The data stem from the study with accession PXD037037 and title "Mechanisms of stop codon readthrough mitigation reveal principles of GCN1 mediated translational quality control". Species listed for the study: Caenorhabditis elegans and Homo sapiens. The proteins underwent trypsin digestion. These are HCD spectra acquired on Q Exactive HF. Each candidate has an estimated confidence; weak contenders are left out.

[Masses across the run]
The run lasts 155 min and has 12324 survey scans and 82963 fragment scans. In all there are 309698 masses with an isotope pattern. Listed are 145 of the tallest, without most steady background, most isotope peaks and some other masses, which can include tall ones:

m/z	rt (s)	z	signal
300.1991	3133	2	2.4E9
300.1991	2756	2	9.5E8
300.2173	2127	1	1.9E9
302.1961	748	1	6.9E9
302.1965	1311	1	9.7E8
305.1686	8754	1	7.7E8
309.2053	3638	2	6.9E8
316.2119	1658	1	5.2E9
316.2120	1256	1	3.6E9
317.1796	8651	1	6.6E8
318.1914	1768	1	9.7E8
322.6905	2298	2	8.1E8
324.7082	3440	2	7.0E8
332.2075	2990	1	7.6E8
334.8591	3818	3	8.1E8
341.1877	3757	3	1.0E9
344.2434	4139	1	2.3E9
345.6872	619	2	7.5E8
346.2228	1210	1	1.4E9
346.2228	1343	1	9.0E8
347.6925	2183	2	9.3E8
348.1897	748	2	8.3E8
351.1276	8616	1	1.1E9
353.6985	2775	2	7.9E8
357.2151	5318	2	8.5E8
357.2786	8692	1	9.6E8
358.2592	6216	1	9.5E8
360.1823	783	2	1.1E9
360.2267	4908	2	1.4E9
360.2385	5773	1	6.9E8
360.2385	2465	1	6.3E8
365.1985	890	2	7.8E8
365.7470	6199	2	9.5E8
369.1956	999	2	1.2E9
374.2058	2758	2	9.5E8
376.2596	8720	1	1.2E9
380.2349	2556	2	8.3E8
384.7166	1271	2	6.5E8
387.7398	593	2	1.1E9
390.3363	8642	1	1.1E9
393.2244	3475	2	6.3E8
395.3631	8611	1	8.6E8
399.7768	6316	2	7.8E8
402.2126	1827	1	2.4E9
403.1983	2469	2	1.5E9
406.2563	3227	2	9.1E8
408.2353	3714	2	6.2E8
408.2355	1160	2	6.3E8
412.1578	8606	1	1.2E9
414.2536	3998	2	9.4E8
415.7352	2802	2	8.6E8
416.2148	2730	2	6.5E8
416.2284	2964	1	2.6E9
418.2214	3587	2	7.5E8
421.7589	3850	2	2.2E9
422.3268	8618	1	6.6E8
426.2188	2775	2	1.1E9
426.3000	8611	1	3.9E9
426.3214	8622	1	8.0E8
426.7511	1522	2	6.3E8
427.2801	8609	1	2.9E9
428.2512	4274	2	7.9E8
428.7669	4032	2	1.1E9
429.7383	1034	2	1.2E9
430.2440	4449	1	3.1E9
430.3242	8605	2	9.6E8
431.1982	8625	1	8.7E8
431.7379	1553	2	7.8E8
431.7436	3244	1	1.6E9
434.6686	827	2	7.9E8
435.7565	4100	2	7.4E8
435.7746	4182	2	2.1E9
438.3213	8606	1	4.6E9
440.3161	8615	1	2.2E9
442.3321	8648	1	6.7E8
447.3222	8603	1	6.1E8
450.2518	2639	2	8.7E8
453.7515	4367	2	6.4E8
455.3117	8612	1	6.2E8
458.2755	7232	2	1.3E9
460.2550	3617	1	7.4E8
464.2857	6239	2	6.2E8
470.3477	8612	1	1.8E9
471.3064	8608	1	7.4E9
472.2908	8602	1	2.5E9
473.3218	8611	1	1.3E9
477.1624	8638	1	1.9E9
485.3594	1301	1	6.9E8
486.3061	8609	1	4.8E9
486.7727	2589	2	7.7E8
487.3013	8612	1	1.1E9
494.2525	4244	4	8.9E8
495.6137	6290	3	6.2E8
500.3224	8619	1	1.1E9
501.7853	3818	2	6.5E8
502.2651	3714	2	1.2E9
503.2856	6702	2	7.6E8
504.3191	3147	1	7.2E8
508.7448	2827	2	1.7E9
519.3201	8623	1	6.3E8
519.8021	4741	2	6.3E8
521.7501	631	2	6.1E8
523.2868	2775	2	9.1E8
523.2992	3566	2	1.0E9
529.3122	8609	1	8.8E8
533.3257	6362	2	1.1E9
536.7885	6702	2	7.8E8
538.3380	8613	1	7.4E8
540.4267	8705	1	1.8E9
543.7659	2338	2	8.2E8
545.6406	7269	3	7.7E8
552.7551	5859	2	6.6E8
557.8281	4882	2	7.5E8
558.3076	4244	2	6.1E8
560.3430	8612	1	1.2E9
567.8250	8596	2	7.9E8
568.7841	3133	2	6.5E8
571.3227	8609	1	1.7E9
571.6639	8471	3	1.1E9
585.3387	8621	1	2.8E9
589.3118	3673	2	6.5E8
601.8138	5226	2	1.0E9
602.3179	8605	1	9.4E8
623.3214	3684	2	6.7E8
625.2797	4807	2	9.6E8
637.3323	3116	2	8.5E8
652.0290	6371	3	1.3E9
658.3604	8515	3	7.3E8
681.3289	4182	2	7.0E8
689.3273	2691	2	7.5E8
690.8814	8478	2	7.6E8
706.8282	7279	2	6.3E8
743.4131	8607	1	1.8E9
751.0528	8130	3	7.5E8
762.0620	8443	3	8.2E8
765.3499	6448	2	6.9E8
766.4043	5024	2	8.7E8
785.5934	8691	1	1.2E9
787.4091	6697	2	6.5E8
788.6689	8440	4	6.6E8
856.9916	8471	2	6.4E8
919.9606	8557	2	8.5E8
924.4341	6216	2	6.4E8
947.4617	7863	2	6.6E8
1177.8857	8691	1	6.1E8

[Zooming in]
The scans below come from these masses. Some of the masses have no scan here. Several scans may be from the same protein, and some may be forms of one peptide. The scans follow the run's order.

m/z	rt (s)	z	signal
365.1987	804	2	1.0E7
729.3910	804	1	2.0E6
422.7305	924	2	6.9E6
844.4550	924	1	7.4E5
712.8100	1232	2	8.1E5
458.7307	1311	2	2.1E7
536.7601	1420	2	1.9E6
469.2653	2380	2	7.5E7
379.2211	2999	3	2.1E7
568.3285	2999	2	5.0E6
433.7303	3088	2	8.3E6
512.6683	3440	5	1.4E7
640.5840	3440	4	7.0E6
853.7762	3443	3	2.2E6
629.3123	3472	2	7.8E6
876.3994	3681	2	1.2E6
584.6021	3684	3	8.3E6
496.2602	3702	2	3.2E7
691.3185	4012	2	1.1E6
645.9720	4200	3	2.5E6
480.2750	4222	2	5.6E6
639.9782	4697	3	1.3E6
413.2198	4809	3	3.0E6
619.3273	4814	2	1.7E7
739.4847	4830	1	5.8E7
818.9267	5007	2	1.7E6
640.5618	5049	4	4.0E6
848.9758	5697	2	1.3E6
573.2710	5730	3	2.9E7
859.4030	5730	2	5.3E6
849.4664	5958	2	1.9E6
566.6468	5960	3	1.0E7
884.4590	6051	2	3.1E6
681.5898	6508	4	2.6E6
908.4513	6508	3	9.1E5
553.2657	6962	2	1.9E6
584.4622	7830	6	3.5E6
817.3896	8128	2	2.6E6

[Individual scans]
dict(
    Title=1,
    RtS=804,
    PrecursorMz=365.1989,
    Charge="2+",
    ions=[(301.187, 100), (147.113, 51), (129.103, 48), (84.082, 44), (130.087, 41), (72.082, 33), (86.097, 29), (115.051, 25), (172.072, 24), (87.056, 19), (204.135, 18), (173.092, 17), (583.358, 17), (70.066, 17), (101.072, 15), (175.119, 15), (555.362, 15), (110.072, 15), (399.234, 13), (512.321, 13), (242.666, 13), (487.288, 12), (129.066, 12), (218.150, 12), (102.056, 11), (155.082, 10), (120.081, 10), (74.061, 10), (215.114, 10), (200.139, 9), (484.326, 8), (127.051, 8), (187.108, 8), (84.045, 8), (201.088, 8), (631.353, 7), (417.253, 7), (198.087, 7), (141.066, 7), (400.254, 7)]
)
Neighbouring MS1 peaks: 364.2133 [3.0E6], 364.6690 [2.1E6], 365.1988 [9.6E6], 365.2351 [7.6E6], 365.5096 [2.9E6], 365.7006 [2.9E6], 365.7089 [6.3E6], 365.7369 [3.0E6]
Shortlist:
- GGGASVPGK (99%)
From: Fatty acid amide hydrolase 1 (faah-1, Q17449)
Peak identities: 301.187 y3+; 147.113 y1+; 129.103 y1-H2O+; 84.082 imm. K-NH3; 130.087 y1-NH3+; 72.082 imm. V; 115.051 b2+; 172.072 b3+; 87.056 a2+; 204.135 y2+; 70.066 imm. P; 101.072 internal-GA-CO; 487.288 y5+; 129.066 internal-GA; 155.082 internal-PG; 187.108 y2-NH3+; 400.254 y4+

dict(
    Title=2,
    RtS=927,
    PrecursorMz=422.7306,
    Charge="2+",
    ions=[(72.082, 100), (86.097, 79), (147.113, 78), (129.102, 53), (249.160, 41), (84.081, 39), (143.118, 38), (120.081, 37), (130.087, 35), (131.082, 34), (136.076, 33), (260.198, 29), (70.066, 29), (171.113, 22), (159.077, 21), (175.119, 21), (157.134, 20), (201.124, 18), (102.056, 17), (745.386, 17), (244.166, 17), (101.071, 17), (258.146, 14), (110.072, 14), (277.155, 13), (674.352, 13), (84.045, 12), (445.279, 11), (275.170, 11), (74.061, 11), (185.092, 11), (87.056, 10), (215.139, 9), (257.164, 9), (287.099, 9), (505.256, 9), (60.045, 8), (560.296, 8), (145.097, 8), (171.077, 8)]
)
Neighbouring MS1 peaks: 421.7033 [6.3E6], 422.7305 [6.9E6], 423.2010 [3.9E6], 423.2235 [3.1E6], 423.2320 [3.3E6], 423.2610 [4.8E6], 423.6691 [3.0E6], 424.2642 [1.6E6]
Shortlist:
- VANDGLQK (99%)
From: BPI1 domain-containing protein (CELE_F10D11.6, H9G2Z8)
Peak identities: 72.082 imm. V; 86.097 imm. L/I; 147.113 y1+; 129.102 y1-H2O+; 84.081 imm. K-NH3; 143.118 a2+; 130.087 y1-NH3+; 171.113 b2+; 745.386 y7+; 101.071 imm. Q; 258.146 y2-NH3+; 674.352 y6+; 84.045 imm. Q-NH3; 445.279 y4+; 275.170 y2+; 87.056 imm. N; 257.164 a3+; 287.099 internal-NDG; 560.296 y5+

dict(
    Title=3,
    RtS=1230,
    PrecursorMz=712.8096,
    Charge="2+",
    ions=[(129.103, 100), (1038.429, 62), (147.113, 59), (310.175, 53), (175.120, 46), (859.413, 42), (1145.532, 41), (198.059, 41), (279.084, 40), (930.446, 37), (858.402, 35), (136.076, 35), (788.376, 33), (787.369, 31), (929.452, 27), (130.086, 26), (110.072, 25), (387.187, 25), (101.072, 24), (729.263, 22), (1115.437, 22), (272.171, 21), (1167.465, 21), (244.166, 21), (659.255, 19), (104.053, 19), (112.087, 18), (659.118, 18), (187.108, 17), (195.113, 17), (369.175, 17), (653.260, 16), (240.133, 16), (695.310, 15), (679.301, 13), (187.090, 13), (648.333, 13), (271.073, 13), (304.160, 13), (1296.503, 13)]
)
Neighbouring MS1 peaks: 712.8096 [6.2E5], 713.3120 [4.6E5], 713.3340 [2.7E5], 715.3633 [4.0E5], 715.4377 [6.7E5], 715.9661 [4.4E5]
Shortlist:
- KEEPEEEEDYK (99%)
From: Bromo domain-containing protein (swsn-9, Q17581)
Peak identities: 129.103 y1-H2O+; 1038.429 y8+; 147.113 y1+; 310.175 y2+; 136.076 imm. Y; 130.086 y1-NH3+; 387.187 b3+; 1115.437 b9+; 1167.465 y9+; 369.175 b3-H2O+; 240.133 b2-H2O+; 1296.503 y10+

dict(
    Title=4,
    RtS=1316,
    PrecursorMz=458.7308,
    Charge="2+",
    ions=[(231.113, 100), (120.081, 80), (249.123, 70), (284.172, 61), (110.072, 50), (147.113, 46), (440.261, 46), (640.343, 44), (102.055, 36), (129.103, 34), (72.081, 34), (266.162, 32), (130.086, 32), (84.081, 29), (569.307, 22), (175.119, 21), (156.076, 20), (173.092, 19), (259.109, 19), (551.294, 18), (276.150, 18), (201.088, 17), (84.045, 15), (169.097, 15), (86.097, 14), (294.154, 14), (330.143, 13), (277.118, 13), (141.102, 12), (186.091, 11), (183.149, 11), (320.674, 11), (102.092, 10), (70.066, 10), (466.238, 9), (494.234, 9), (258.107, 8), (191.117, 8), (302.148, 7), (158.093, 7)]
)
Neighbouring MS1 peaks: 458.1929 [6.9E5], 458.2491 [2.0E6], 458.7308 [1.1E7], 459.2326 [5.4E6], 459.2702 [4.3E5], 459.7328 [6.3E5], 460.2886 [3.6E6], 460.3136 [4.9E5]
Shortlist:
- EFAEGVHK (99%)
From: Bifunctional glyoxylate cycle protein (icl-1, Q10663)
Peak identities: 120.081 imm. F; 249.123 a2+; 284.172 y2+; 110.072 imm. H; 147.113 y1+; 440.261 y4+; 640.343 y6+; 102.055 a1+; 129.103 y1-H2O+; 72.081 imm. V; 266.162 y2-H2O+; 130.086 y1-NH3+; 84.081 imm. K-NH3; 569.307 y5+; 173.092 internal-AE-CO; 259.109 b2-H2O+; 551.294 y5-H2O+; 276.150 y5-H2O++; 201.088 internal-AE; 84.045 imm. E-H2O; 294.154 internal-GVH; 330.143 b3-H2O+; 277.118 b2+; 320.674 y6++; 258.107 internal-AEG

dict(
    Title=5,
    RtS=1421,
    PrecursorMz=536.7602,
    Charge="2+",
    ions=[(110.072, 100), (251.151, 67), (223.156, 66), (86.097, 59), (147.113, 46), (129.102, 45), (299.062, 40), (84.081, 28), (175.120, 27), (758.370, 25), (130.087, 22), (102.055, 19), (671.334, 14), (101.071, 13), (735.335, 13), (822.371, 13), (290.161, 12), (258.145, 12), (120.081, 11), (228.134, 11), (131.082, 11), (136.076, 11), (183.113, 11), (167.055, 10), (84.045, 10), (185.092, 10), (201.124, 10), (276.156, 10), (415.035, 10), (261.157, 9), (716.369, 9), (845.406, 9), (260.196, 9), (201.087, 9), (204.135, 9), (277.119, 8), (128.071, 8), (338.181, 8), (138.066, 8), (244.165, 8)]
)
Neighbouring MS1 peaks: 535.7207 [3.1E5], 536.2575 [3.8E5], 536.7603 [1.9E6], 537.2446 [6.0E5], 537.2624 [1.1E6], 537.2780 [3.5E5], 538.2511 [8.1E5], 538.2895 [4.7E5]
Shortlist:
- HLSPSQM[Oxidation]EK (99%)
From: Bifunctional glyoxylate cycle protein (icl-1, Q10663)
Peak identities: 110.072 imm. H; 251.151 b2+; 223.156 a2+; 86.097 imm. L/I; 147.113 y1+; 129.102 y1-H2O+; 84.081 imm. K-NH3; 758.370 y7-CH4SO+; 130.087 y1-NH3+; 102.055 imm. E; 671.334 y6-CH4SO+; 101.071 imm. Q; 735.335 y6+; 822.371 y7+; 258.145 y2-H2O+; 183.113 internal-LS-H2O; 84.045 imm. E-H2O; 185.092 internal-SP; 201.124 internal-LS; 276.156 y2+; 338.181 b3+

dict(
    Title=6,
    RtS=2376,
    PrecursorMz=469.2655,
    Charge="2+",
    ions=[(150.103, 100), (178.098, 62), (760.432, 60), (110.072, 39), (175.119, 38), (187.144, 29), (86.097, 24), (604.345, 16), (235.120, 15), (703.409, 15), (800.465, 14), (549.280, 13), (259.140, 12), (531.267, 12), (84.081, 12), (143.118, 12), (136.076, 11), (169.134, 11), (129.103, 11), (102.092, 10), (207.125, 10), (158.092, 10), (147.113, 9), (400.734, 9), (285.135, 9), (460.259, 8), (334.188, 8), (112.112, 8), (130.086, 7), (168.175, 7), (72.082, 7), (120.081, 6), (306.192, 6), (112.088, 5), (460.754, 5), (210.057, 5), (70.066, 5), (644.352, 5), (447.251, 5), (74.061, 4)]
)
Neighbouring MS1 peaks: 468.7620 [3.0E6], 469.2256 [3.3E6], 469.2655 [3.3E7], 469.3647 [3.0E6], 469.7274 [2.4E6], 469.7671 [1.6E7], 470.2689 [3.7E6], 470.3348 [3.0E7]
Shortlist:
- HPVC[Carbamidomethyl]RLR (40%)
From: NACHT, LRR and PYD domains-containing protein 12 (NLRP12, P59046, Homo sapiens), if the peptide is right
Peak identities: 110.072 imm. H; 175.119 y1+; 86.097 imm. L/I; 604.345 y4+; 235.120 b2+; 703.409 y5+; 800.465 y6+; 207.125 a2+; 158.092 y1-NH3+; 400.734 y6++; 460.259 parent-H2O++; 334.188 b3+; 72.082 imm. V; 306.192 a3+; 112.088 imm. R-NH3; 460.754 parent-NH3++; 70.066 imm. P

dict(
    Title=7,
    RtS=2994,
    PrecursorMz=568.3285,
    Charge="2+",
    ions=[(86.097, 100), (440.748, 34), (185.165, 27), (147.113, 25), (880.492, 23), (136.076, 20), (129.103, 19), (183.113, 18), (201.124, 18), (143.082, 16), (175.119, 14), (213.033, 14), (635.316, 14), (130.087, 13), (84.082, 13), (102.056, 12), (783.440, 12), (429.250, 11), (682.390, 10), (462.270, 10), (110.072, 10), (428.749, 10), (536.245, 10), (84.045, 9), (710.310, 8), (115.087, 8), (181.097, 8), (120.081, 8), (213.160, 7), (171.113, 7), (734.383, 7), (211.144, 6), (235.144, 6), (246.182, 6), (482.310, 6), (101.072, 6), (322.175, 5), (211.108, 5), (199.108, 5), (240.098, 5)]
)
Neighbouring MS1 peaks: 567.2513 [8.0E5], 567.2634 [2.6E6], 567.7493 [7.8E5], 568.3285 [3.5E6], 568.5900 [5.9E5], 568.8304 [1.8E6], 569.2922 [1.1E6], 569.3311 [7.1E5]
Shortlist:
- AALPTAEHVVK (99%)
From: Pyruvate dehydrogenase E1 component subunit beta, mitochondrial (pdhb-1, O44451)
Peak identities: 86.097 imm. L/I; 440.748 y8++; 147.113 y1+; 880.492 y8+; 129.103 y1-H2O+; 143.082 b2+; 635.316 internal-PTAEHV; 130.087 y1-NH3+; 84.082 imm. K-NH3; 102.056 imm. E; 783.440 y7+; 682.390 y6+; 110.072 imm. H; 536.245 internal-PTAEH; 84.045 imm. E-H2O; 115.087 a2+; 181.097 internal-PT-H2O; 171.113 internal-PT-CO; 211.144 internal-LP; 246.182 y2+; 482.310 y4+; 199.108 internal-PT

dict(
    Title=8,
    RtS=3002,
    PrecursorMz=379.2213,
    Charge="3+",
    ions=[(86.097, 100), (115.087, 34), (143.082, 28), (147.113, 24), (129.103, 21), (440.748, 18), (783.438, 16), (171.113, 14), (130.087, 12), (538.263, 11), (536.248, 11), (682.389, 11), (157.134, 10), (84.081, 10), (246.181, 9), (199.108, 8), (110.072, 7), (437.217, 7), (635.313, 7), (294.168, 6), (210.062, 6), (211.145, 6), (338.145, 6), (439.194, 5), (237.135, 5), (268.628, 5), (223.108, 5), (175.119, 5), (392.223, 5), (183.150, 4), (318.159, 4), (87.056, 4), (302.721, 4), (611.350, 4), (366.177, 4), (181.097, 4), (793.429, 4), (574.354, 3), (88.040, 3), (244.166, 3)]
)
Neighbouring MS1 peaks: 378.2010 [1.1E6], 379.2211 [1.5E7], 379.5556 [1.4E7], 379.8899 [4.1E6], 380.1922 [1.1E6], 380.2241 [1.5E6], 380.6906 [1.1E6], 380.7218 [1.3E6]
Same neutral mass as scan 7, at another charge and at about the same time. Recurring here: scan 7's b2+, y1+, y2+, y6+, y7+ and y8++.
Shortlist:
- AALPTAEHVVK (99%)
From: Pyruvate dehydrogenase E1 component subunit beta, mitochondrial (pdhb-1, O44451)
Peak identities: 86.097 imm. L/I; 115.087 a2+; 143.082 b2+; 147.113 y1+; 129.103 y1-H2O+; 440.748 y8++; 783.438 y7+; 171.113 internal-PT-CO; 130.087 y1-NH3+; 536.248 internal-PTAEH; 682.389 y6+; 84.081 imm. K-NH3; 246.181 y2+; 199.108 internal-PT; 110.072 imm. H; 437.217 internal-AEHV; 635.313 internal-PTAEHV; 294.168 y8+++; 211.145 internal-LP; 338.145 internal-AEH; 439.194 internal-TAEH; 237.135 internal-HV; 392.223 y7++; 183.150 internal-LP-CO; 611.350 y5+; 366.177 internal-EHV; 181.097 internal-PT-H2O

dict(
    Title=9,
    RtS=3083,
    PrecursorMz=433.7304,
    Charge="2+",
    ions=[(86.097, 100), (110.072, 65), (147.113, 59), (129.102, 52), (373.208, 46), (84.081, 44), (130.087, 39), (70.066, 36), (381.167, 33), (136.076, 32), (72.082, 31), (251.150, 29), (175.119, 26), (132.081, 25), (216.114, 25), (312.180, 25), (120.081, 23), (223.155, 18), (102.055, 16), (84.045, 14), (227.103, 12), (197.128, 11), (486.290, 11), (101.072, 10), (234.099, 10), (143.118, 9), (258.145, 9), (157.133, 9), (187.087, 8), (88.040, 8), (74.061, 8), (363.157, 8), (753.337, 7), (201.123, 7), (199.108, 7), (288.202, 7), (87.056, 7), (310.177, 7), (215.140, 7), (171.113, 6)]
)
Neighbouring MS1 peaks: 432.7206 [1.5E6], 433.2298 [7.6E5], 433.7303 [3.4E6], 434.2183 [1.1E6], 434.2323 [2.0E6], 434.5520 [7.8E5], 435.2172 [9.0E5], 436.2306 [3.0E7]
Shortlist:
- GWHLPEK (98%)
From: Bifunctional glyoxylate cycle protein (icl-1, Q10663)
Peak identities: 86.097 imm. L/I; 110.072 imm. H; 147.113 y1+; 129.102 y1-H2O+; 373.208 y3+; 84.081 imm. K-NH3; 130.087 y1-NH3+; 70.066 imm. P; 381.167 b3+; 251.150 internal-HL; 216.114 a2+; 312.180 y5++; 223.155 internal-HL-CO; 102.055 imm. E; 84.045 imm. E-H2O; 227.103 internal-PE; 486.290 y4+; 258.145 y2-H2O+; 363.157 b3-H2O+; 199.108 internal-PE-CO

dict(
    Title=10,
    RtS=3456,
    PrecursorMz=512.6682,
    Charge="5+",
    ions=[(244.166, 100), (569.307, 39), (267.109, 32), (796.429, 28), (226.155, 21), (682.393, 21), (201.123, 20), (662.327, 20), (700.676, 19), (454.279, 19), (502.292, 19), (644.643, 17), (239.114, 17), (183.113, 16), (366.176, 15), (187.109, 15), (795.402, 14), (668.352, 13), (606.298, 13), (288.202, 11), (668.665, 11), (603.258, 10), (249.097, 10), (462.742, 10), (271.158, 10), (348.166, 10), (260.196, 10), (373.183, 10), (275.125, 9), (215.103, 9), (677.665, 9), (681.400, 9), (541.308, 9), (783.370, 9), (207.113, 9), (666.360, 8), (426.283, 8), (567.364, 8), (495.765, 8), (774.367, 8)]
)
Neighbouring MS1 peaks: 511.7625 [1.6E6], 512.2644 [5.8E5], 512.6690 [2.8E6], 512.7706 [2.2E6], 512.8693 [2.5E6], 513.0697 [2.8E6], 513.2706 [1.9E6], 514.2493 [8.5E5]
Shortlist:
- VDTRPVINVETHHHHEEVSVPK (90%)
From: Na(+)/H(+) exchange regulatory cofactor-like protein nrfl-1 (nrfl-1, G5EDM4)
Peak identities: 244.166 y2+; 569.307 b5+; 226.155 y2-H2O+; 454.279 internal-TRPV; 187.109 a2+; 462.742 y8++; 373.183 internal-DTR; 215.103 b2+; 677.665 b17+++; 541.308 a5+; 783.370 y13++; 774.367 y13-H2O++

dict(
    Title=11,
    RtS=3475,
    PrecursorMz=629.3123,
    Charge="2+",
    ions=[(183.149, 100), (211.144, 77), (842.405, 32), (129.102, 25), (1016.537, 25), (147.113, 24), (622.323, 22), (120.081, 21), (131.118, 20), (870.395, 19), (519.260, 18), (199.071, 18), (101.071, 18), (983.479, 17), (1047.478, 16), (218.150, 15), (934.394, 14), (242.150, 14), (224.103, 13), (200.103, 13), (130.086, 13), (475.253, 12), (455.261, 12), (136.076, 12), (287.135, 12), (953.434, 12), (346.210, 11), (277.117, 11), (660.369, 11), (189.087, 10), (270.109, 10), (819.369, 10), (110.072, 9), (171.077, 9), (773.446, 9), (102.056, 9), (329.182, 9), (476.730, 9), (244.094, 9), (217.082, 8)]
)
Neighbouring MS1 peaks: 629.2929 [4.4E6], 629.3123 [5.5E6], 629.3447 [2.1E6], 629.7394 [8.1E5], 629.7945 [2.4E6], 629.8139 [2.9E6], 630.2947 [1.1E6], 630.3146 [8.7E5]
Shortlist:
- PLIDANDGPM[Oxidation]AK (75%)
- PLIDANDGP[Oxidation]MAK (25%)
Localization is not certain.
From: Fatty acid amide hydrolase 1 (faah-1, Q17449)
Peak identities (top candidate): 183.149 a2+; 211.144 b2+; 129.102 y1-H2O+; 147.113 y1+; 870.395 y9-CH4SO+; 519.260 y5+; 983.479 y10-CH4SO+; 1047.478 y10+; 218.150 y2+; 934.394 y9+; 130.086 y1-NH3+; 455.261 y5-CH4SO+; 270.109 internal-DGP; 819.369 y8+

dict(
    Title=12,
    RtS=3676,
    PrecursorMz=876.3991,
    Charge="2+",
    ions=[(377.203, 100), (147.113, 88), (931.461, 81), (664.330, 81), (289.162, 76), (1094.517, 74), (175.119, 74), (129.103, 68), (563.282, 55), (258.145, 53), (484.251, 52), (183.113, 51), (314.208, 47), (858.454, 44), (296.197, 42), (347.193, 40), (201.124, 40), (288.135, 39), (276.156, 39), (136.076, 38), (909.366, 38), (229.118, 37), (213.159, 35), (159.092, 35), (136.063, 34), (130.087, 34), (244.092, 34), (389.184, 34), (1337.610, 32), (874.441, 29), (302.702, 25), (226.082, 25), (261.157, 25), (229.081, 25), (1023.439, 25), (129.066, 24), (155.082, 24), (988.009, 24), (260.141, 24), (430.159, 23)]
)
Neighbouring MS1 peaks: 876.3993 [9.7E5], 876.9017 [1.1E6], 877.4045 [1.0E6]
Shortlist:
- LN[Deamidated]GENEYGYNLHAEK (90%)
From: Na(+)/H(+) exchange regulatory cofactor-like protein nrfl-1 (nrfl-1, G5EDM4)
Peak identities: 147.113 y1+; 931.461 y8+; 1094.517 y9+; 129.103 y1-H2O+; 258.145 a3+; 484.251 y4+; 347.193 y3+; 201.124 a2+; 276.156 y2+; 136.076 imm. Y; 229.118 b2+; 130.087 y1-NH3+; 1337.610 y11+; 874.441 y7+; 430.159 internal-GENE

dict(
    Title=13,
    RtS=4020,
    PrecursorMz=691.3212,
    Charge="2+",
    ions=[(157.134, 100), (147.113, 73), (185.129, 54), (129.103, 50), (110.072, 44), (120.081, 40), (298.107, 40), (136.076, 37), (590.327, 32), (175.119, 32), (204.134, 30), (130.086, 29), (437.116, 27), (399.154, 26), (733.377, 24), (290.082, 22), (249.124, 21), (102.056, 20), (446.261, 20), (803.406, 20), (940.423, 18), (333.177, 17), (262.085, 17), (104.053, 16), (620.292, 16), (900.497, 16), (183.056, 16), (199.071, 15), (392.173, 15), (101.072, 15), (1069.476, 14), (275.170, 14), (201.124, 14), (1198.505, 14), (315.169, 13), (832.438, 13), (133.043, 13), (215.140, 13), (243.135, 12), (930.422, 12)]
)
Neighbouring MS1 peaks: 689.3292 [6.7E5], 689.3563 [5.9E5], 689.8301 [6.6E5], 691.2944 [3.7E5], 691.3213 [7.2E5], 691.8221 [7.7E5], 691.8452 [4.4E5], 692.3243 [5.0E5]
Shortlist:
- C[Carbamidomethyl]EM[Oxidation]LVISEEGAK (99%)
From: Na(+)/H(+) exchange regulatory cofactor-like protein nrfl-1 (nrfl-1, G5EDM4)
Peak identities: 147.113 y1+; 129.103 y1-H2O+; 130.086 y1-NH3+; 437.116 b3+; 733.377 y7+; 290.082 b2+; 102.056 imm. E; 262.085 a2+; 104.053 imm. M; 620.292 y6+; 275.170 y3+; 201.124 y2-NH3+; 832.438 y8+; 133.043 a1+

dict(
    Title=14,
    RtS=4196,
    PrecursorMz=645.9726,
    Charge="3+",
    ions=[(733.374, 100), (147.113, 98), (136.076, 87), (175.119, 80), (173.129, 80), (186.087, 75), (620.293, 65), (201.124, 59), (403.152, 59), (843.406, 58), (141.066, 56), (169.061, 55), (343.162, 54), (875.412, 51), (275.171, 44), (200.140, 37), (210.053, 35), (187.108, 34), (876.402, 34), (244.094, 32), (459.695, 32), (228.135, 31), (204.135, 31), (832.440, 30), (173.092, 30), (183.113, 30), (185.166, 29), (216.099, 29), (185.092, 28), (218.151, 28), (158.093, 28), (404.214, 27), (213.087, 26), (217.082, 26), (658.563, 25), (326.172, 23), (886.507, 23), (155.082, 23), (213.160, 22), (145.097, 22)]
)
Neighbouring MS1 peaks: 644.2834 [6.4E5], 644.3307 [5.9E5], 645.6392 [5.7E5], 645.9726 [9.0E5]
Shortlist:
- ANPN[Deamidated]RC[Carbamidomethyl]EM[Oxidation]LVISEEGAK at M+1 (90%)
From: Na(+)/H(+) exchange regulatory cofactor-like protein nrfl-1 (nrfl-1, G5EDM4)
Peak identities: 733.374 y7+; 147.113 y1+; 186.087 b2+; 620.293 y6+; 201.124 y2-NH3+; 169.061 b2-NH3+; 875.412 y15++; 275.171 y3+; 200.140 y2-H2O+; 832.440 y8+; 218.151 y2+; 158.093 a2+; 404.214 y4+

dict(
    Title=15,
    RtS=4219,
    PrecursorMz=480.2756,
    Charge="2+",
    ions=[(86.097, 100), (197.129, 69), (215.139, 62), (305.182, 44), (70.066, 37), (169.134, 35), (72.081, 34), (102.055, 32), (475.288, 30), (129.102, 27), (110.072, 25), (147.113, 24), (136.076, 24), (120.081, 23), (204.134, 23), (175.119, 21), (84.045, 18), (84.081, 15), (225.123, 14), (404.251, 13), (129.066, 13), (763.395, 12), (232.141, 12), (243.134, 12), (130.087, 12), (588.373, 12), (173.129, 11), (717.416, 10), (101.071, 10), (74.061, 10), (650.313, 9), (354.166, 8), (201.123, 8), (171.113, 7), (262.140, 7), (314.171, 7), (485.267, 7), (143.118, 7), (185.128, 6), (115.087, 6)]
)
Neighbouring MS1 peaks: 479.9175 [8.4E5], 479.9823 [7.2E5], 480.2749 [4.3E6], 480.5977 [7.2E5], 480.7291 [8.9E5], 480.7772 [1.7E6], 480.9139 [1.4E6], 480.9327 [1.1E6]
Shortlist:
- EIEIAVTGK (99%)
From: Fatty acid amide hydrolase 1 (faah-1, Q17449)
Peak identities: 86.097 imm. L/I; 215.139 a2+; 305.182 y3+; 72.081 imm. V; 102.055 a1+; 475.288 y5+; 129.102 y1-H2O+; 147.113 y1+; 204.134 y2+; 84.045 imm. E-H2O; 84.081 imm. K-NH3; 225.123 b2-H2O+; 404.251 y4+; 243.134 b2+; 130.087 y1-NH3+; 588.373 y6+; 173.129 internal-VT-CO; 717.416 y7+; 74.061 imm. T; 354.166 b3-H2O+; 201.123 internal-VT; 171.113 internal-AV; 314.171 internal-EIA; 143.118 internal-AV-CO; 185.128 internal-IA

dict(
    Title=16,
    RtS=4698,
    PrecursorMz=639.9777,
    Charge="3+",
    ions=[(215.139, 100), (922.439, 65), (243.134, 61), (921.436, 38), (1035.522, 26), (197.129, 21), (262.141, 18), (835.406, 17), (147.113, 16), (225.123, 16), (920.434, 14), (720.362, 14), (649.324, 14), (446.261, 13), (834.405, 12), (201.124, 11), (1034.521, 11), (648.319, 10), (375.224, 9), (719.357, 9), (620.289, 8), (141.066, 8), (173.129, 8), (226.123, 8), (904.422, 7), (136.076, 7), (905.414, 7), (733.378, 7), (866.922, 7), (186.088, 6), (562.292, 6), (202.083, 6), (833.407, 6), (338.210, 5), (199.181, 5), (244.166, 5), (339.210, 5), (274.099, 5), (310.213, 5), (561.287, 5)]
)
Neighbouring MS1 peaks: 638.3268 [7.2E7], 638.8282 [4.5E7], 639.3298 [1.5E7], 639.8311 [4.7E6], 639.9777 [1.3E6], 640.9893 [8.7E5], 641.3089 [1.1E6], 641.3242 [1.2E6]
Against scan 13, this peptide measures about 536.28 Da heavier. The peaks in common include that scan's y1+, y6+ and y7+.
Shortlist:
- ANPNRC[Carbamidomethyl]EMLVISEEGAK (70%)
From: Na(+)/H(+) exchange regulatory cofactor-like protein nrfl-1 (nrfl-1, G5EDM4), if the peptide is right
Peak identities: 147.113 y1+; 201.124 y2-NH3+; 620.289 y6+; 733.378 y7+; 866.922 y15++; 186.088 b2+

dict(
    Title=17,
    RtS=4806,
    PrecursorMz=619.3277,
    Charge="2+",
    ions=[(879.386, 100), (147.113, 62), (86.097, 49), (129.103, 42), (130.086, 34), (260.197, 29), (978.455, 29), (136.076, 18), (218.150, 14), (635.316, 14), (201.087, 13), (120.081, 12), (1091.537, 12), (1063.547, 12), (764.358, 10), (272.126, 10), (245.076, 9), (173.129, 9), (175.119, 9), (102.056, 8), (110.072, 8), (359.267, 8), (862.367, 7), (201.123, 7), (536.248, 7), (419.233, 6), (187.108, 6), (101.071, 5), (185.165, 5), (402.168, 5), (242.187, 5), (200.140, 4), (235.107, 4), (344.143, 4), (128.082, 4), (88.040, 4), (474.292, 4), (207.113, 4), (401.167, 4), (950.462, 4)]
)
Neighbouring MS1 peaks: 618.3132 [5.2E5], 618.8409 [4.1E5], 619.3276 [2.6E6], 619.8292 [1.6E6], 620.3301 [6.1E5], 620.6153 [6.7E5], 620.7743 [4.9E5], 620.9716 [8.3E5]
Shortlist:
- RDYTVEDVLK (99%)
From: Bifunctional glyoxylate cycle protein (icl-1, Q10663)
Peak identities: 879.386 b7+; 147.113 y1+; 86.097 imm. L/I; 129.103 y1-H2O+; 130.086 y1-NH3+; 260.197 y2+; 978.455 b8+; 136.076 imm. Y; 635.316 b5+; 1091.537 b9+; 1063.547 a9+; 764.358 b6+; 245.076 internal-ED; 173.129 internal-TV-CO; 102.056 imm. E; 359.267 y3+; 862.367 b7-NH3+; 201.123 internal-TV; 536.248 b4+; 242.187 y2-H2O+; 344.143 internal-VED; 88.040 imm. D; 474.292 y4+; 950.462 a8+

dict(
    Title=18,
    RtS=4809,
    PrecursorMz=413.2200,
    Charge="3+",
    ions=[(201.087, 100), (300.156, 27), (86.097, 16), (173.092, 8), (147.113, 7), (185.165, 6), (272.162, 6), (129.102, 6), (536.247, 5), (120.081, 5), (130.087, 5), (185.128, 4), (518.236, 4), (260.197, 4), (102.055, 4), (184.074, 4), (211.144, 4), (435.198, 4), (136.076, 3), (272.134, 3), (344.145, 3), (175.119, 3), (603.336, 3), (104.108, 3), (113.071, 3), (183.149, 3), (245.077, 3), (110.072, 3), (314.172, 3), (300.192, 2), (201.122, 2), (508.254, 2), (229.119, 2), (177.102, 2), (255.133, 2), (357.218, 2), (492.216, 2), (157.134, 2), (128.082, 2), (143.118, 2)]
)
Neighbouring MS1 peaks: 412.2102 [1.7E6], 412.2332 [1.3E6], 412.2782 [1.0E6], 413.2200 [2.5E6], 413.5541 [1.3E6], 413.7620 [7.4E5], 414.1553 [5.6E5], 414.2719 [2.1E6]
The same neutral mass as scan 17, at another charge and at about the same time. Shared peaks include scan 17's b4+, y1+ and y2+.
Shortlist:
- RDYTVEDVLK (99%)
From: Bifunctional glyoxylate cycle protein (icl-1, Q10663)
Peak identities: 86.097 imm. L/I; 147.113 y1+; 129.102 y1-H2O+; 536.247 b4+; 130.087 y1-NH3+; 518.236 b4-H2O+; 260.197 y2+; 102.055 imm. E; 435.198 b3+; 136.076 imm. Y; 272.134 b2+; 344.145 internal-VED; 603.336 y5+; 508.254 a4+

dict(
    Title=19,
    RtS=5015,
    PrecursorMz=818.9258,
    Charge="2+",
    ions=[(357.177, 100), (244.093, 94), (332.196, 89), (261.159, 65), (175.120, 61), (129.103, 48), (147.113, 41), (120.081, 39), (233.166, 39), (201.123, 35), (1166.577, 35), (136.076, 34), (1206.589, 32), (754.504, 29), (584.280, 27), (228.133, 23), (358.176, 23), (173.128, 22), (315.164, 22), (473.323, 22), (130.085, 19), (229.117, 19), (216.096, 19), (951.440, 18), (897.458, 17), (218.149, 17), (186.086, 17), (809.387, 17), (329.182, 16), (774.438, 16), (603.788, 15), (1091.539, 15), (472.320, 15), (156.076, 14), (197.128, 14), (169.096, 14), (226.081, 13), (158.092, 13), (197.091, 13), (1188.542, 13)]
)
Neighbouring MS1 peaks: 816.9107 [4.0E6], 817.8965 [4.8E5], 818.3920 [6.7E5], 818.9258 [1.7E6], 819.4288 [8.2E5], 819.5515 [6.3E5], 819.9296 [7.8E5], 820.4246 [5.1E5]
Shortlist:
- IFAVN[Deamidated]GHSIIGENHK (65%)
From: Na(+)/H(+) exchange regulatory cofactor-like protein nrfl-1 (nrfl-1, G5EDM4), if the peptide is right
Peak identities: 332.196 b3+; 261.159 b2+; 129.103 y1-H2O+; 147.113 y1+; 120.081 imm. F; 233.166 a2+; 1206.589 y11+; 584.280 y5+; 130.085 y1-NH3+; 809.387 b8-H2O+; 603.788 y11++; 1091.539 y10+

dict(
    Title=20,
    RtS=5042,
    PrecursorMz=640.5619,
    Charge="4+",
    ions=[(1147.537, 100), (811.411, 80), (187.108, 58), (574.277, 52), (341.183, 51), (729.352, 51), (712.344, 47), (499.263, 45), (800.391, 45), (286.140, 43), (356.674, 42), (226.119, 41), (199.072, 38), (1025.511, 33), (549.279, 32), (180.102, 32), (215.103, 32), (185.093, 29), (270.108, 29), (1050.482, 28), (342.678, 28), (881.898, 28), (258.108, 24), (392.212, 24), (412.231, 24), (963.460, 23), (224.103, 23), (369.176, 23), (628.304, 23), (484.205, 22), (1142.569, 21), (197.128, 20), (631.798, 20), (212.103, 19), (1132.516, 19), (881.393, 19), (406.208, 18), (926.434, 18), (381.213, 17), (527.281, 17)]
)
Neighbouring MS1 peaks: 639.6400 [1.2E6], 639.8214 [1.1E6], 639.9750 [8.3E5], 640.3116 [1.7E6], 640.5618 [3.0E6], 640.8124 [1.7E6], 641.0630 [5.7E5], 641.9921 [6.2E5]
Shortlist:
- ESAVDVPVSHQYVPSYATESHQK at M+1 (90%)
From: Na(+)/H(+) exchange regulatory cofactor-like protein nrfl-1 (nrfl-1, G5EDM4)
Peak identities: 1147.537 y10+; 574.277 y10++; 729.352 y6+; 712.344 internal-PVSHQY; 499.263 y4+; 800.391 y7+; 286.140 internal-AVD; 199.072 b2-H2O+; 549.279 internal-PVSHQ; 270.108 b3-H2O+; 1050.482 y9+; 412.231 y3+; 963.460 y8+; 369.176 b4-H2O+; 628.304 y5+; 484.205 b5-H2O+; 1132.516 b11-NH3+

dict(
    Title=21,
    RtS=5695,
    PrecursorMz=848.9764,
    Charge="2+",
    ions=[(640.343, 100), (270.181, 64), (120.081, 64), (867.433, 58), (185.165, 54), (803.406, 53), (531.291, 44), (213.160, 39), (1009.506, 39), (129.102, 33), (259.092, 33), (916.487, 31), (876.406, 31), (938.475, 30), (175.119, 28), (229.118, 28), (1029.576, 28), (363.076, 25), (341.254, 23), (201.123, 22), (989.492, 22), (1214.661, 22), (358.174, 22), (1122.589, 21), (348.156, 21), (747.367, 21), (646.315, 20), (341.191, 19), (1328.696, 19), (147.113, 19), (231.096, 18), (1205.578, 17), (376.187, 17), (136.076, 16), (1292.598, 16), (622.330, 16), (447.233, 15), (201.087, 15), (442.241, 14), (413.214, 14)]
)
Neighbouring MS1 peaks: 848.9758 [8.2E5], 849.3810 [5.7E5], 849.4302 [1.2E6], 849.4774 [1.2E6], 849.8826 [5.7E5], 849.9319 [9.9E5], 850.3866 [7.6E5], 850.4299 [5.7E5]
Shortlist:
- IVGVNGQLIYPTTGHK (99%)
From: Na(+)/H(+) exchange regulatory cofactor-like protein nrfl-1 (nrfl-1, G5EDM4)
Peak identities: 640.343 y6+; 270.181 b3+; 185.165 a2+; 803.406 y7+; 213.160 b2+; 129.102 y1-H2O+; 916.487 y8+; 1029.576 y9+; 1214.661 y11+; 341.191 y3+; 1328.696 y12+; 147.113 y1+; 136.076 imm. Y; 622.330 y6-H2O+; 442.241 y4+; 413.214 internal-NGQL
Apparently also in the isolation window: EVFAEIAAPVENSHGK [z=2] - 229.118 b2+; 376.187 b3+; 867.433 y8+; 938.475 y9+; 1009.506 y10+; 1122.589 y11+

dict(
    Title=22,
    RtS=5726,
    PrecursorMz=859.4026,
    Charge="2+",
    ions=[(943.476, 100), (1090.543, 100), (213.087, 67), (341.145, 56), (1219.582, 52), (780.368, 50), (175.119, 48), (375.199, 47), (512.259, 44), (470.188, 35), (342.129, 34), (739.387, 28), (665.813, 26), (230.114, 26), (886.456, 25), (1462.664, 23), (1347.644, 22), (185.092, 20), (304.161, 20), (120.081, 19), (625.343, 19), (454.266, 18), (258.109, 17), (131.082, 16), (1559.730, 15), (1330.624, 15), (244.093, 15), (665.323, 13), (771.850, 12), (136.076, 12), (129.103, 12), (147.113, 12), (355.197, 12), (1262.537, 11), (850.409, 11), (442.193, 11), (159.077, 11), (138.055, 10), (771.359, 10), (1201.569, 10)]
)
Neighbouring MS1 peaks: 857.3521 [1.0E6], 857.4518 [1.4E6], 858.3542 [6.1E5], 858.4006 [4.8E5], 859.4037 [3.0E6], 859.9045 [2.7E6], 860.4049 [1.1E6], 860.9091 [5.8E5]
Shortlist:
- GTPDQEFGFNLHAER (99%)
From: Na(+)/H(+) exchange regulatory cofactor-like protein nrfl-1 (nrfl-1, G5EDM4)
Peak identities: 943.476 y8+; 1090.543 y9+; 213.087 internal-PD; 341.145 internal-PDQ; 1219.582 y10+; 780.368 y13++; 175.119 y1+; 375.199 y3+; 512.259 y4+; 470.188 internal-PDQE; 739.387 y6+; 665.813 y11-NH3++; 230.114 internal-QE-CO; 886.456 y7+; 1462.664 y12+; 1347.644 y11+; 185.092 internal-PD-CO; 304.161 y2+; 120.081 imm. F; 625.343 y5+; 258.109 internal-QE; 131.082 a2+; 1559.730 y13+; 1330.624 y11-NH3+; 244.093 internal-DQ; 665.323 y11-H2O++; 771.850 y13-NH3++; 442.193 internal-TPDQ; 159.077 b2+; 771.359 y13-H2O++; 1201.569 y10-H2O+

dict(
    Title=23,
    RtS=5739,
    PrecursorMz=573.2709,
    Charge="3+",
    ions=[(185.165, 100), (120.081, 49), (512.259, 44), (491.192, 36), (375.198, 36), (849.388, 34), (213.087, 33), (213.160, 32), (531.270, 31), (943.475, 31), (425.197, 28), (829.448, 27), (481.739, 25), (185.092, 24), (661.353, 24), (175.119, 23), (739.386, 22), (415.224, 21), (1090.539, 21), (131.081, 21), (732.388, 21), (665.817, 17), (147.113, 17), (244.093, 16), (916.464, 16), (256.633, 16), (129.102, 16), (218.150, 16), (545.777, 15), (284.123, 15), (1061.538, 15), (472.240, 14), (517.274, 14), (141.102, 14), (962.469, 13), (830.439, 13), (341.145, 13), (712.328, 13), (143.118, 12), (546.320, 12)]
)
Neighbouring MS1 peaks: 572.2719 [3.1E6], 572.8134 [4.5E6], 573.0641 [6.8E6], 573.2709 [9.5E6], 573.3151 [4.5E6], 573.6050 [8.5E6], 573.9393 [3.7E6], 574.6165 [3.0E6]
Same neutral mass as scan 22, at another charge and at about the same time. Recurring here: scan 22's y1+, y3+, y4+, y6+, y8+ and y9+.
Shortlist:
- GTPDQEFGFNLHAER (90%)
From: Na(+)/H(+) exchange regulatory cofactor-like protein nrfl-1 (nrfl-1, G5EDM4)
Peak identities: 120.081 imm. F; 512.259 y4+; 375.198 y3+; 943.475 y8+; 175.119 y1+; 739.386 y6+; 1090.539 y9+; 131.081 a2+; 665.817 y11-NH3++; 256.633 y4++; 545.777 y9++; 472.240 y8++; 341.145 internal-PDQ
Apparently also in the isolation window: LVSTDTAHVHIVVSPADSQLAK [z=4] - 147.113 y1+; 213.160 b2+; 218.150 y2+; 661.353 y6+; 732.388 y7+; 829.448 y8+; 1061.538 b10+

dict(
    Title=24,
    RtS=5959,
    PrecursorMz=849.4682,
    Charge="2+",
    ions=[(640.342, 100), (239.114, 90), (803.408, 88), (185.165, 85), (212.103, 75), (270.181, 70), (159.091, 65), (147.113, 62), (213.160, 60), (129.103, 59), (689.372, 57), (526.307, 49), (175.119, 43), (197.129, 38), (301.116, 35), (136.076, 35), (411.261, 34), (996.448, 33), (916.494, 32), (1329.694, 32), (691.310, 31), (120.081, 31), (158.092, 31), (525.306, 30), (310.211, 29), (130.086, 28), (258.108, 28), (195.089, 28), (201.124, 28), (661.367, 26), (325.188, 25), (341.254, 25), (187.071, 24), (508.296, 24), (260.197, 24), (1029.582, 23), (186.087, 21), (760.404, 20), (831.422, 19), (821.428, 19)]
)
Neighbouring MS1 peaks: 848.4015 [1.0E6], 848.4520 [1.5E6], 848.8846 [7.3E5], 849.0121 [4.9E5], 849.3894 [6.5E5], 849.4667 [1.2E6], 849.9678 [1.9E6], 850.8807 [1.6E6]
Against scan 21, this peptide measures about 0.98 Da heavier. Shared peaks include that scan's b2+, b3+, y1+, y6+, y7+, y8+ and y9+. Shifted by that mass: that scan's y12+ to 1329.694.
Shortlist:
- IVGVN[Deamidated]GQLIYPTTGHK (90%)
- IVGVNGQ[Deamidated]LIYPTTGHK (5%)
Localization is not certain.
From: Na(+)/H(+) exchange regulatory cofactor-like protein nrfl-1 (nrfl-1, G5EDM4)
Peak identities (top candidate): 640.342 y6+; 803.408 y7+; 185.165 a2+; 270.181 b3+; 147.113 y1+; 213.160 b2+; 129.103 y1-H2O+; 301.116 internal-N[Deamidated]GQ; 136.076 imm. Y; 916.494 y8+; 1329.694 y12+; 130.086 y1-NH3+; 1029.582 y9+

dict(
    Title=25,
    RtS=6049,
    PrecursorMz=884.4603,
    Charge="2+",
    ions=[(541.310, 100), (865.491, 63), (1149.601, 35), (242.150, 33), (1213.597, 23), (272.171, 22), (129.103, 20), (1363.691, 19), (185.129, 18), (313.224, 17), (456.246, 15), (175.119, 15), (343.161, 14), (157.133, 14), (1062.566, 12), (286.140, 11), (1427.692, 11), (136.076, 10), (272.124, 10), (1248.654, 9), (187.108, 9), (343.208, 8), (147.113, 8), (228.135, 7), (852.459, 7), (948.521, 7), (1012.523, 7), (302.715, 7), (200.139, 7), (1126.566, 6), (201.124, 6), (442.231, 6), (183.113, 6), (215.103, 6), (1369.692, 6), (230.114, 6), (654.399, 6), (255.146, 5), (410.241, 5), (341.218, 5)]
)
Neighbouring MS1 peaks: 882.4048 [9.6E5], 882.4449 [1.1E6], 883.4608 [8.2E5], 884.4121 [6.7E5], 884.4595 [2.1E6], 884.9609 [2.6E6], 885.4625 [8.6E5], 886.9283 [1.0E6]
Shortlist:
- LAGVDVSNM[Oxidation]PNIPTAPR (99%)
From: Probable glycylpeptide N-tetradecanoyltransferase (nmt-1, P46548)
Peak identities: 541.310 y5+; 865.491 y8+; 1149.601 y11-CH4SO+; 242.150 b3+; 1213.597 y11+; 272.171 y2+; 1363.691 y13-CH4SO+; 185.129 b2+; 313.224 a4+; 456.246 b5+; 175.119 y1+; 343.161 internal-AGVD; 157.133 a2+; 1062.566 y10-CH4SO+; 1427.692 y13+; 272.124 internal-GVD; 187.108 internal-VS; 343.208 y3+; 228.135 internal-NI; 852.459 parent-CH4SO++; 948.521 y9-CH4SO+; 1012.523 y9+; 200.139 internal-NI-CO; 1126.566 y10+; 215.103 internal-VD; 654.399 y6+; 255.146 y2-NH3+; 341.218 b4+

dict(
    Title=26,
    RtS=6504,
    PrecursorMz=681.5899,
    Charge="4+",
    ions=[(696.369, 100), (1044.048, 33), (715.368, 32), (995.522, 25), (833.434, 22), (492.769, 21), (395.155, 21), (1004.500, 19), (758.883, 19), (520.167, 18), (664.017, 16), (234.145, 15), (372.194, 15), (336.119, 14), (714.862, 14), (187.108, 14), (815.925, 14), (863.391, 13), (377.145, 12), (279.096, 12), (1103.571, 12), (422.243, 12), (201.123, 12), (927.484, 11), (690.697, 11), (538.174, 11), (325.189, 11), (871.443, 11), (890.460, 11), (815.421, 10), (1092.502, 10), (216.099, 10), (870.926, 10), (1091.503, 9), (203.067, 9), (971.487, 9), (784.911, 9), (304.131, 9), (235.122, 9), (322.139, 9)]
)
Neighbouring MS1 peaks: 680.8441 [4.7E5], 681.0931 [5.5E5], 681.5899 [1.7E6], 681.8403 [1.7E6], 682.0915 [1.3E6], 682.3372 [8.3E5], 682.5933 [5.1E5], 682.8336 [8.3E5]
Shortlist:
- SN[Deamidated]GYDVPPLNPHSIQVNEEREISK (85%)
From: Na(+)/H(+) exchange regulatory cofactor-like protein nrfl-1 (nrfl-1, G5EDM4)
Peak identities: 696.369 y18+++; 1044.048 y18++; 995.522 y17++; 833.434 y14++; 1004.500 y8+; 520.167 b5-H2O+; 664.017 y17+++; 234.145 y2+; 336.119 internal-N[Deamidated]GY; 279.096 internal-YD; 1103.571 y9+; 422.243 internal-PPLN; 201.123 internal-SI; 538.174 b5+; 325.189 internal-PLN; 890.460 y7+; 203.067 b2+; 784.911 y13++

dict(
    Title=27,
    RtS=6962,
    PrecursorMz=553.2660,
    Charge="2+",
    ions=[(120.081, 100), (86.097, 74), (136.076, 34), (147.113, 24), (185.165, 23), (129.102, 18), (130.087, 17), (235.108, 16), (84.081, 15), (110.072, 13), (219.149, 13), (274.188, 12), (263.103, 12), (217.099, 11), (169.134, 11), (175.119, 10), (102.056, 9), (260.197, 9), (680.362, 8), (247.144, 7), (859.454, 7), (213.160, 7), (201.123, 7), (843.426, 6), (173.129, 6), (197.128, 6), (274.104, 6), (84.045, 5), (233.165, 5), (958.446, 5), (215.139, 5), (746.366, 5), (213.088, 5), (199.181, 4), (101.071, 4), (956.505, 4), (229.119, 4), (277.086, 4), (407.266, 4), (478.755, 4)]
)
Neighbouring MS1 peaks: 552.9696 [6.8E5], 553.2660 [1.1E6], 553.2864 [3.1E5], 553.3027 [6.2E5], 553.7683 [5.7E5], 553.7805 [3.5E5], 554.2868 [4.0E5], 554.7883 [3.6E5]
Shortlist:
- FDYSADFLK (99%)
From: Probable glycylpeptide N-tetradecanoyltransferase (nmt-1, P46548)
Peak identities: 120.081 imm. F; 86.097 imm. L/I; 136.076 imm. Y; 147.113 y1+; 129.102 y1-H2O+; 130.087 y1-NH3+; 235.108 a2+; 84.081 imm. K-NH3; 263.103 b2+; 260.197 y2+; 680.362 y6+; 843.426 y7+; 274.104 internal-SAD; 958.446 y8+; 407.266 y3+

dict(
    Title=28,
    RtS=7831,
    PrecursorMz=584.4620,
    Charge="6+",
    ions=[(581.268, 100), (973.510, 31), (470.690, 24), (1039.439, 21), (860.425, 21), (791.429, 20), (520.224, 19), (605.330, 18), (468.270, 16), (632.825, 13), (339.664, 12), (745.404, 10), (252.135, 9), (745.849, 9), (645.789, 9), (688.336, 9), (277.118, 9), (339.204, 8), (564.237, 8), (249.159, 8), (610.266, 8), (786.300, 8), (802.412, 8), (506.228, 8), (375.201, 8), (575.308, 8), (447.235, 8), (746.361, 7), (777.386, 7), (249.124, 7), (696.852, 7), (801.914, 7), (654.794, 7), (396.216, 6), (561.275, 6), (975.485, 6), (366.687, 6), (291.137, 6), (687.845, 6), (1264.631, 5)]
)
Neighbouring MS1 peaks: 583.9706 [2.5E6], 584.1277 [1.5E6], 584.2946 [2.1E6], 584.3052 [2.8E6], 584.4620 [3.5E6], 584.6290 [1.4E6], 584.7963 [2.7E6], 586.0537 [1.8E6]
Shortlist: no peptide assigned

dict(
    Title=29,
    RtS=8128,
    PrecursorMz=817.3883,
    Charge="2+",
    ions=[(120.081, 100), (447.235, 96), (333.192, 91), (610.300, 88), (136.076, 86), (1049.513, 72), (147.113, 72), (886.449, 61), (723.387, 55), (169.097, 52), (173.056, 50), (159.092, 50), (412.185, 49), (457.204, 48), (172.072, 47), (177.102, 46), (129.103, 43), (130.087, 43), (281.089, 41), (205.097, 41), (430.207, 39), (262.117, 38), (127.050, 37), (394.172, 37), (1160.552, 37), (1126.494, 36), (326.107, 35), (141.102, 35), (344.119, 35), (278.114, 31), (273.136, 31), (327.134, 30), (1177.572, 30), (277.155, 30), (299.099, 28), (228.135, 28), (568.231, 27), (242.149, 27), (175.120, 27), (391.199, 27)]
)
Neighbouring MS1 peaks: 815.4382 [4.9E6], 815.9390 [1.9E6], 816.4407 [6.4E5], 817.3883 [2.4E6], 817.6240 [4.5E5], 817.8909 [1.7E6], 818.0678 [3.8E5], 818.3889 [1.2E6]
Shortlist:
- GDGNLQYYLYNWK (99%)
From: Probable glycylpeptide N-tetradecanoyltransferase (nmt-1, P46548) (or a close relative)
Peak identities: 447.235 y3+; 333.192 y2+; 610.300 y4+; 136.076 imm. Y; 1049.513 y7+; 147.113 y1+; 886.449 y6+; 723.387 y5+; 173.056 b2+; 159.092 imm. W; 457.204 b5+; 172.072 internal-GN; 129.103 y1-H2O+; 130.087 y1-NH3+; 430.207 y3-NH3+; 1160.552 y8-NH3+; 326.107 b4-H2O+; 344.119 b4+; 278.114 internal-YN; 327.134 internal-YY; 1177.572 y8+; 277.155 internal-YL; 228.135 internal-NL; 568.231 b6-NH3+; 242.149 internal-LQ; 391.199 internal-LYN

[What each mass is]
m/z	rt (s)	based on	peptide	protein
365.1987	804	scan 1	GGGASVPGK	faah-1
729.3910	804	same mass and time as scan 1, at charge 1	GGGASVPGK	faah-1
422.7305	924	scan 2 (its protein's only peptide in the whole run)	VANDGLQK	BPI1 domain-containing protein (H9G2Z8) (rests on one peptide)
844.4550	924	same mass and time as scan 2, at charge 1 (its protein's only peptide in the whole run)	VANDGLQK	BPI1 domain-containing protein (H9G2Z8) (rests on one peptide)
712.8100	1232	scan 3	KEEPEEEEDYK	swsn-9
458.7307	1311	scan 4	EFAEGVHK	icl-1
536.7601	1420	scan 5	HLSPSQM[Oxidation]EK	icl-1
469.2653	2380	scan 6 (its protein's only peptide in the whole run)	HPVC[Carbamidomethyl]RLR (only a guess)	NLRP12, if the peptide is right (rests on one peptide)
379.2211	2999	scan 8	AALPTAEHVVK	pdhb-1
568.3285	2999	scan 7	AALPTAEHVVK	pdhb-1
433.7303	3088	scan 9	GWHLPEK	icl-1
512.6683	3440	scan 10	VDTRPVINVETHHHHEEVSVPK	nrfl-1
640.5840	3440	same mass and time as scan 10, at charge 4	VDTRPVINVETHHHHEEVSVPK	nrfl-1
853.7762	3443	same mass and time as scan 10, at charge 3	VDTRPVINVETHHHHEEVSVPK	nrfl-1
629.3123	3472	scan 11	PLIDANDGPM[Oxidation]AK (site uncertain)	faah-1
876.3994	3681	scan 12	LN[Deamidated]GENEYGYNLHAEK	nrfl-1
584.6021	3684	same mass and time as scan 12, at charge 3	LN[Deamidated]GENEYGYNLHAEK	nrfl-1
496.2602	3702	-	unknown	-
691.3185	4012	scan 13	C[Carbamidomethyl]EM[Oxidation]LVISEEGAK	nrfl-1
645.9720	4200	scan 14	ANPN[Deamidated]RC[Carbamidomethyl]EM[Oxidation]LVISEEGAK at M+1	nrfl-1
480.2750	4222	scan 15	EIEIAVTGK	faah-1
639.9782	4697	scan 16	ANPNRC[Carbamidomethyl]EMLVISEEGAK (uncertain)	nrfl-1, if the peptide is right
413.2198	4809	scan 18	RDYTVEDVLK	icl-1
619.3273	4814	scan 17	RDYTVEDVLK	icl-1
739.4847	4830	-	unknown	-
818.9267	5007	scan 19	IFAVN[Deamidated]GHSIIGENHK (uncertain)	nrfl-1, if the peptide is right
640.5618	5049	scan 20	ESAVDVPVSHQYVPSYATESHQK at M+1	nrfl-1
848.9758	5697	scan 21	IVGVNGQLIYPTTGHK	nrfl-1
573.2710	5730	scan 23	GTPDQEFGFNLHAER	nrfl-1
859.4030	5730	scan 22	GTPDQEFGFNLHAER	nrfl-1
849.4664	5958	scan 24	IVGVN[Deamidated]GQLIYPTTGHK (site uncertain)	nrfl-1
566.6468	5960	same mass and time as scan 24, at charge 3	IVGVN[Deamidated]GQLIYPTTGHK (site uncertain)	nrfl-1
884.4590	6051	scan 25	LAGVDVSNM[Oxidation]PNIPTAPR	nmt-1
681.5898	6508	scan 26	SN[Deamidated]GYDVPPLNPHSIQVNEEREISK	nrfl-1
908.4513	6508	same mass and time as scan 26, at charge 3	SN[Deamidated]GYDVPPLNPHSIQVNEEREISK	nrfl-1
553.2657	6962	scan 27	FDYSADFLK	nmt-1
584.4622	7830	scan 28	unknown	-
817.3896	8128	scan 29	GDGNLQYYLYNWK	nmt-1 (or a close relative)

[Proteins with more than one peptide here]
- Scans 1, 11 and 15: 3 peptides of Fatty acid amide hydrolase 1 (faah-1, Q17449). These scans cover residues 262-282 and 564-572 of its 572 residues.
- Scans 4, 5, 9, 17 and 18: 4 peptides of Bifunctional glyoxylate cycle protein (icl-1, Q10663). These scans cover residues 25-34, 299-306, 326-334 and 604-610 of its 968 residues.
- Scans 10, 12, 13, 14, 20, 21, 22, 23, 24 and 26: 8 peptides of Na(+)/H(+) exchange regulatory cofactor-like protein nrfl-1 (nrfl-1, G5EDM4). These scans cover residues 19-33, 81-97, 149-163, 189-204, 245-290 and 368-390 of its 467 residues. Scans 16 and 19 may belong here too.
- Scans 25, 27 and 29: 3 peptides of Probable glycylpeptide N-tetradecanoyltransferase (nmt-1, P46548). These scans cover residues 40-56, 143-151 and 424-436 of its 450 residues. 1 of the peptides could also come from a close relative.